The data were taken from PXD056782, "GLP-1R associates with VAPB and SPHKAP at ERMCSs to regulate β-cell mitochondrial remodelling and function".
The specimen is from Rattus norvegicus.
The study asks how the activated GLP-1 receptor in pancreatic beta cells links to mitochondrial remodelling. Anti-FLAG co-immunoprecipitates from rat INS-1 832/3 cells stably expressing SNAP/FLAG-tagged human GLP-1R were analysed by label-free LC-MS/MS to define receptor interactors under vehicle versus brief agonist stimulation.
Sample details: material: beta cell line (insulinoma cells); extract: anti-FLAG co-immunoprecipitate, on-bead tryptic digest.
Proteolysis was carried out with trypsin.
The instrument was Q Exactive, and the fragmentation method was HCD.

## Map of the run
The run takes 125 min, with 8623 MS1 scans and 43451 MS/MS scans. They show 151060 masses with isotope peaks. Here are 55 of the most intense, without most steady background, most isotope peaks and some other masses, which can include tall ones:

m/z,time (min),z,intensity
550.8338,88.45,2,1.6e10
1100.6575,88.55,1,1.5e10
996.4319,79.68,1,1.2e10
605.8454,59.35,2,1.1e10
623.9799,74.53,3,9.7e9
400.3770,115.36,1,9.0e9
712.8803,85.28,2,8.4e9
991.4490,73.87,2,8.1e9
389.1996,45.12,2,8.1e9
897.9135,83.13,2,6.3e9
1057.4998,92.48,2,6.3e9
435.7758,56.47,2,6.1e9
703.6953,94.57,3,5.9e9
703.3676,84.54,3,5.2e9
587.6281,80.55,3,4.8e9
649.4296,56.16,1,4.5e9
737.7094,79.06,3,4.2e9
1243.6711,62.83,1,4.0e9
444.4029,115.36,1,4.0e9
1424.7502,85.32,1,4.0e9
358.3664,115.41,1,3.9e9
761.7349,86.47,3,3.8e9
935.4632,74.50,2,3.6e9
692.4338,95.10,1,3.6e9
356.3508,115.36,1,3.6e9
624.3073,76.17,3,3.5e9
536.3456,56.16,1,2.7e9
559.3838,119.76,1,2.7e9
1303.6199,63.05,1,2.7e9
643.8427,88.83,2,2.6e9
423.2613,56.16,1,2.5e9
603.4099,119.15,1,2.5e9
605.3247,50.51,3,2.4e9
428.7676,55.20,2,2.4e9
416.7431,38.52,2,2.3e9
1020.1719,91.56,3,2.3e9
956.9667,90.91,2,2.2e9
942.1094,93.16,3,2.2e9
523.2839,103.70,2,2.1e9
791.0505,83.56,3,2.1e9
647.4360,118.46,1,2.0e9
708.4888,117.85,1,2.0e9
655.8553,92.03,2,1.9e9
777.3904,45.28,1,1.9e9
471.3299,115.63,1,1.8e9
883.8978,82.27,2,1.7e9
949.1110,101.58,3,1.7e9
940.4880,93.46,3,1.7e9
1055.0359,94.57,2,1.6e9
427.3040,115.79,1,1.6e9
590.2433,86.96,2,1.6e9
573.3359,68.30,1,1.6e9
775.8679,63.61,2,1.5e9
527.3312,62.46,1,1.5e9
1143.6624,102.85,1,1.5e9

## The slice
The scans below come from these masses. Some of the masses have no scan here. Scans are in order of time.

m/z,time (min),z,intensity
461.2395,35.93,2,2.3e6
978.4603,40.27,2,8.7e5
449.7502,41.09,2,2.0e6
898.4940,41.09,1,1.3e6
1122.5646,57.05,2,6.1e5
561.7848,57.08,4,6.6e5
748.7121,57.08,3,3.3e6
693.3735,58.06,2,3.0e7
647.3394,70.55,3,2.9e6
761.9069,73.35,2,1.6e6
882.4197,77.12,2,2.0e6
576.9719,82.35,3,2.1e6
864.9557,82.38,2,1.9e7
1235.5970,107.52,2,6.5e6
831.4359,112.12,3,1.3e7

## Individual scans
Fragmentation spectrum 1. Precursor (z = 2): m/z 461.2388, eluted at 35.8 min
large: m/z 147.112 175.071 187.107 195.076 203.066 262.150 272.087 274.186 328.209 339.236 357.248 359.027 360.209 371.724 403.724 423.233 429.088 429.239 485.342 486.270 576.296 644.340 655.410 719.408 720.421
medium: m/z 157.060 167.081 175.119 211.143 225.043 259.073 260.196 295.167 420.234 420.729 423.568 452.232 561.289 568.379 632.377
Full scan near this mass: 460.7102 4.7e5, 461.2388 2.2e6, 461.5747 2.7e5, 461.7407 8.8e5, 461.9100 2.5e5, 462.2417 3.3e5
What each peak is: a2 at 175.071, y3 at 357.248, y1 at 147.112, y6 at 719.408, precursor-CH4SO^2 at 429.239, y7^2 at 403.724, internal-M[Oxidation]KPL at 486.270, y6^2 at 360.209, y6-CH4SO at 655.410, b2 at 203.066, y7-CH4SO^2 at 371.724, y3-H2O at 339.236, y6-CH4SO^2 at 328.209, y4 at 485.342, b3-H2O at 272.087, precursor-H2O^2 at 452.232, y5-CH4SO at 568.379, y5 at 632.377, y2 at 260.196, internal-PL at 211.143
Possible identities:
#1 DSSM[Oxidation]KPLK: 99%

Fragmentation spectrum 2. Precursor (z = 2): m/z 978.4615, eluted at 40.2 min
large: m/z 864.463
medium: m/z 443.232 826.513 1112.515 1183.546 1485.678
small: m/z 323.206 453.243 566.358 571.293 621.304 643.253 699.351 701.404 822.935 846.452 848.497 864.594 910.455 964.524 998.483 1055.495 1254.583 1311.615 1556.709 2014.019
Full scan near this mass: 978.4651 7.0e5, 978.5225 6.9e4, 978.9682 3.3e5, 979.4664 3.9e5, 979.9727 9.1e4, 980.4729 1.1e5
What each peak is: y16 at 1112.515, y5 at 443.232, y21 at 1485.678, y17 at 1183.546, y19 at 1311.615, y22 at 1556.709, y18 at 1254.583, y9 at 699.351, y15 at 1055.495, b6-H2O at 453.243, y14 at 998.483, y7 at 571.293
Possible identities:
#1 GTVAAASSGAAGGGGGGAGAGAPGGGR: 90%

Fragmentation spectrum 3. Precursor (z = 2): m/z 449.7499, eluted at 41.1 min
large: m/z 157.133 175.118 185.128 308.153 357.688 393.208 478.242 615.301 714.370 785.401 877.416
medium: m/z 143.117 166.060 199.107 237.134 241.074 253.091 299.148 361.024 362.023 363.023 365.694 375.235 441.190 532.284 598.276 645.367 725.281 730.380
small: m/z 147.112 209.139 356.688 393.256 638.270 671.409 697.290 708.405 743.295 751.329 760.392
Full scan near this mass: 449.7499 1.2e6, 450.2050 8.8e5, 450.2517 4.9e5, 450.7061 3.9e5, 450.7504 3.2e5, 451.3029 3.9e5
What each peak is: y5^2 at 308.153, y5 at 615.301, y4 at 478.242, b2 at 185.128, y6 at 714.370, y1 at 175.118, y7 at 785.401, y7^2 at 393.208, y6^2 at 357.688, a2 at 157.133, internal-VH at 237.134, y3 at 375.235, y5-H2O^2 at 299.148, internal-HC at 241.074, internal-VHCT at 441.190, y5-NH3 at 598.276, internal-VH-CO at 209.139
Possible identities:
#1 IAVHCTVR: 99%

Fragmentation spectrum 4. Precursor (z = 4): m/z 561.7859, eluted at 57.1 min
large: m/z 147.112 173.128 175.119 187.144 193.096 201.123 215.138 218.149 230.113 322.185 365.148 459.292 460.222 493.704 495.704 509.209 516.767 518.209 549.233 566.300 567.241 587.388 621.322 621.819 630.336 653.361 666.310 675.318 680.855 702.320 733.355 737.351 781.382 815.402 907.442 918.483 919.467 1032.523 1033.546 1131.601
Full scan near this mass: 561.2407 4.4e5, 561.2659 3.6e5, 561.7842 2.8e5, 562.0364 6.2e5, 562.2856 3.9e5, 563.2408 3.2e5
What each peak is: y10 at 1032.523, y13^2 at 680.855, internal-TQ at 230.113, y12-NH3^2 at 621.819, y1 at 147.112, y11^2 at 566.300, b7 at 737.351, y12^2 at 630.336, b6 at 666.310, b3 at 365.148, y5 at 459.292, y11 at 1131.601, y10^2 at 516.767, y9 at 918.483, y12-H2O^2 at 621.322, y2 at 218.149, y6 at 587.388, y15-NH3^2 at 781.382, y2-NH3 at 201.123, b5 at 567.241, b5-H2O at 549.233
Possible identities:
#1 KTC[Dioxidation]TTVAFTQVNSEDKGALAK: 85%

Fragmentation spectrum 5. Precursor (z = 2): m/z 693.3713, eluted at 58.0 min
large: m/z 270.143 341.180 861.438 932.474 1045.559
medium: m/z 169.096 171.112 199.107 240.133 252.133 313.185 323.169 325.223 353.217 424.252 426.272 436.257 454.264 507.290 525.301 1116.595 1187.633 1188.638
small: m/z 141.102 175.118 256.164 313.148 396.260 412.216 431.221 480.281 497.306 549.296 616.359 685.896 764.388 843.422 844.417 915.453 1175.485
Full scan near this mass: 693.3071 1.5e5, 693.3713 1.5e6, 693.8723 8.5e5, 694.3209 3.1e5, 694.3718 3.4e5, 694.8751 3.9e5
What each peak is: y8 at 861.438, y9 at 932.474, y10 at 1045.559, b4 at 341.180, b3 at 270.143, internal-PAA at 240.133, y11 at 1116.595, y12 isotope at 1188.638, y12 at 1187.633, b2 at 199.107, a2 at 171.112, b5 at 454.264, b5-H2O at 436.257, b6-H2O at 507.290, b3-H2O at 252.133, internal-PAALA at 424.252, b4-H2O at 323.169, internal-PA at 169.096, internal-PAAL at 353.217, a5 at 426.272, a4 at 313.185, b6 at 525.301, y1 at 175.118, y8-NH3 at 844.417, y8-H2O at 843.422, internal-AAL at 256.164, y7 at 764.388, y5 at 549.296, internal-PA-CO at 141.102, internal-PTN at 313.148, y9-NH3 at 915.453, a6 at 497.306, y8^2 at 431.221
Possible identities:
#1 TPAALAPTNLSSSR: 99%

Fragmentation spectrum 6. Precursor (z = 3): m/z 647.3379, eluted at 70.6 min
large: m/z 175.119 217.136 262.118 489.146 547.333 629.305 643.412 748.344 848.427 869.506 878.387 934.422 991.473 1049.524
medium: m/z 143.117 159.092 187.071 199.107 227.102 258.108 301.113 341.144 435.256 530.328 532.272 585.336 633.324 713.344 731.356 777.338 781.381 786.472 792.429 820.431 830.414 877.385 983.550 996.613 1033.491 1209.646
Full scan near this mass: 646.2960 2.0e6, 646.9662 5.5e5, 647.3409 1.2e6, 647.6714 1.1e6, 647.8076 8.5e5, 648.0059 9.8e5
What each peak is: none
Possible identities: unknown

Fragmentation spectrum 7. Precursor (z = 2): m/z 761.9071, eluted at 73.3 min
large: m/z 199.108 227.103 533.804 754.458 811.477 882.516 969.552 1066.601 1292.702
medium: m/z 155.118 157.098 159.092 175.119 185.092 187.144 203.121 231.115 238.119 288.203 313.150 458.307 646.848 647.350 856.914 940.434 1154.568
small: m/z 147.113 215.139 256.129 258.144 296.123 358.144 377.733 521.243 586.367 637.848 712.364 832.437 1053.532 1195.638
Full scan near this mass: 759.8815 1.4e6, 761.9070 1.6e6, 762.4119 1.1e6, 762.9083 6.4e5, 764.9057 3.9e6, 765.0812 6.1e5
What each peak is: y11 at 1066.601, y11^2 at 533.804, internal-PE at 227.103, y8 at 811.477, y13 at 1292.702, internal-PE-CO at 199.108, y7 at 754.458, y9 at 882.516, y10 at 969.552, a2 at 203.121, y13^2 isotope at 647.350, y13^2 at 646.848, y2 at 288.203, internal-PS at 185.092, y1 at 175.119, internal-PSAG at 313.150, internal-PSA-H2O at 238.119, y4 at 458.307, b2 at 231.115, internal-PS-CO at 157.098, y5 at 586.367, y7^2 at 377.733, y12 at 1195.638, internal-MPE at 358.144, internal-PSA at 256.129, y13-H2O^2 at 637.848, y14^2 at 712.364
Possible identities:
#1 VMPEPSAGPAQGLLR: 99%

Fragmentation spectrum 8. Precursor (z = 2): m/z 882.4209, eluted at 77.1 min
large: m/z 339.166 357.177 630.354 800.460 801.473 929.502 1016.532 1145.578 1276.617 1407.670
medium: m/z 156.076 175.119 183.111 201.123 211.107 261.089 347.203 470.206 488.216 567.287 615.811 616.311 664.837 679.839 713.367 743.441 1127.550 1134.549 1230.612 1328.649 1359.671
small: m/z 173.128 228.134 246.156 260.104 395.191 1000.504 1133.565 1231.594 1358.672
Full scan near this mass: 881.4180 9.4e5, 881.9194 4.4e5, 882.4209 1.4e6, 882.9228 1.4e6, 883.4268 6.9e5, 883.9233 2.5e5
What each peak is: y6 at 630.354, y11 at 1145.578, y8 at 800.460, y10 at 1016.532, y12 at 1276.617, b3 at 357.177, b3-H2O at 339.166, y9 at 929.502, y3 at 347.203, b4-H2O at 470.206, y1 at 175.119, y7 at 743.441, a2 at 201.123, b4 at 488.216, b2-H2O at 211.107, internal-ME at 261.089, y2 at 246.156, internal-QM at 260.104, internal-VQ at 228.134
Possible identities:
#1 EVQMMESEGLPSVTAR: 99%

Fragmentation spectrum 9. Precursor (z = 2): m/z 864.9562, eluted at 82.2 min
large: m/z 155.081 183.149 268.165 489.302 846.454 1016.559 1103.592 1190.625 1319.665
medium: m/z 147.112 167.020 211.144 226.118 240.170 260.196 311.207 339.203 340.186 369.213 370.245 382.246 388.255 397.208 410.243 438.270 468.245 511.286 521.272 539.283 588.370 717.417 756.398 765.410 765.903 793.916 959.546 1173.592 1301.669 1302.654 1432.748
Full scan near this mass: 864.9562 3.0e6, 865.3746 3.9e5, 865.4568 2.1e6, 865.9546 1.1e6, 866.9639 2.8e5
What each peak is: y11 at 1190.625, y12 at 1319.665, y10 at 1103.592, y4 at 489.302, y9 at 1016.559, y7 at 846.454, internal-GPL at 268.165, internal-GP at 155.081, internal-PL-CO at 183.149, internal-PL at 211.144, internal-PLE at 340.186, internal-GPLE at 397.208, y5 at 588.370, y14^2 at 765.410, a5 at 382.246, y13 at 1432.748, y6 at 717.417, y2 at 260.196, b6 at 539.283, internal-AGP at 226.118, y1 at 147.112, y3 at 388.255, y8 at 959.546, internal-AGPL at 339.203, b5 at 410.243, b6-H2O at 521.272, a6 at 511.286, y11-NH3 at 1173.592, y15^2 at 793.916, y14-H2O^2 at 756.398, y3-H2O at 370.245
Possible identities:
#1 AAGPLESSGIEEVTQLK: 99%

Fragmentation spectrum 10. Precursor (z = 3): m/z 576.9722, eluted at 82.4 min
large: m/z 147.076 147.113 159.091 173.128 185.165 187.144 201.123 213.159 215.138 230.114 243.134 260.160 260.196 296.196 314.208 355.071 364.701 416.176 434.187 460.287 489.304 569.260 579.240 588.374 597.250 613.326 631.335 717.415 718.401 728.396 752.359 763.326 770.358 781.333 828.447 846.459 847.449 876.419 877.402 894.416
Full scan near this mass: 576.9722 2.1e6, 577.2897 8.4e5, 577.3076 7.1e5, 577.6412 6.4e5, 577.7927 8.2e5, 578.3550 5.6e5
The same neutral mass as scan 9, in a different charge state and at about the same time. The peaks in common include scan 9's y1, y2, y4, y5, y6 and y7.
What each peak is: y4 at 489.304, y7 at 846.459, y6 at 717.415, y5 at 588.374, y2 at 260.196, y7-H2O at 828.447, y1 at 147.113, b9 at 770.358, b9-H2O at 752.359
Possible identities:
#1 AAGPLESSGIEEVTQLK: 90%

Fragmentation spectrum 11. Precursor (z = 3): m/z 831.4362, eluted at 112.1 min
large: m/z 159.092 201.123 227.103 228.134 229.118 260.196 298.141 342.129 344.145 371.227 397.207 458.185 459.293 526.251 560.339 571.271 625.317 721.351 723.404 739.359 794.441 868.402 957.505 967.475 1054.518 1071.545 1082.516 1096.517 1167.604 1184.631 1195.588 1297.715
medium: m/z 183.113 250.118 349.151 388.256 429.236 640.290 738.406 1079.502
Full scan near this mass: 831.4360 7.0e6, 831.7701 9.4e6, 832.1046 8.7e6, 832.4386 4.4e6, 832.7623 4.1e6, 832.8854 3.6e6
What each peak is: y7 at 794.441, y9 at 1071.545, y6 at 723.404, internal-PEAVE at 526.251, b3 at 344.145, b10 at 1096.517, y5 at 560.339, y8 at 957.505, internal-PEA at 298.141, y10 at 1184.631, b5 at 571.271, b8 at 868.402, b11 at 1195.588, y4 at 459.293, internal-PEAVEV at 625.317, b2 at 229.118, b9 at 967.475, internal-PE at 227.103, a2 at 201.123, internal-LN at 228.134, y11 at 1297.715, y3-NH3 at 371.227, internal-PEAV at 397.207, y2 at 260.196, y10-NH3 at 1167.604, y9-NH3 at 1054.518, internal-DDLN at 458.185, y3 at 388.256, internal-NYA at 349.151
Possible identities:
#1 LDDLNPEAVEVLLNYAYTAQLK: 99%

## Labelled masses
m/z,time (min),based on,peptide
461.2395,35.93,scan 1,DSSM[Oxidation]KPLK
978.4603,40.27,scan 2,GTVAAASSGAAGGGGGGAGAGAPGGGR
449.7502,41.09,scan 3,IAVHCTVR
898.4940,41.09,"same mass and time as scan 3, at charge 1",IAVHCTVR
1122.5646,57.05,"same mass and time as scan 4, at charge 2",KTC[Dioxidation]TTVAFTQVNSEDKGALAK
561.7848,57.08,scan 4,KTC[Dioxidation]TTVAFTQVNSEDKGALAK
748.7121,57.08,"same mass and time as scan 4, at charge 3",KTC[Dioxidation]TTVAFTQVNSEDKGALAK
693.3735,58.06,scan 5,TPAALAPTNLSSSR
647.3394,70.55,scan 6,no label
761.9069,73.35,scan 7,VMPEPSAGPAQGLLR
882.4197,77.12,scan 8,EVQMMESEGLPSVTAR
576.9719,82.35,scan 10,AAGPLESSGIEEVTQLK
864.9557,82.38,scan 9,AAGPLESSGIEEVTQLK
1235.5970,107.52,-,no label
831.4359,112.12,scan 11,LDDLNPEAVEVLLNYAYTAQLK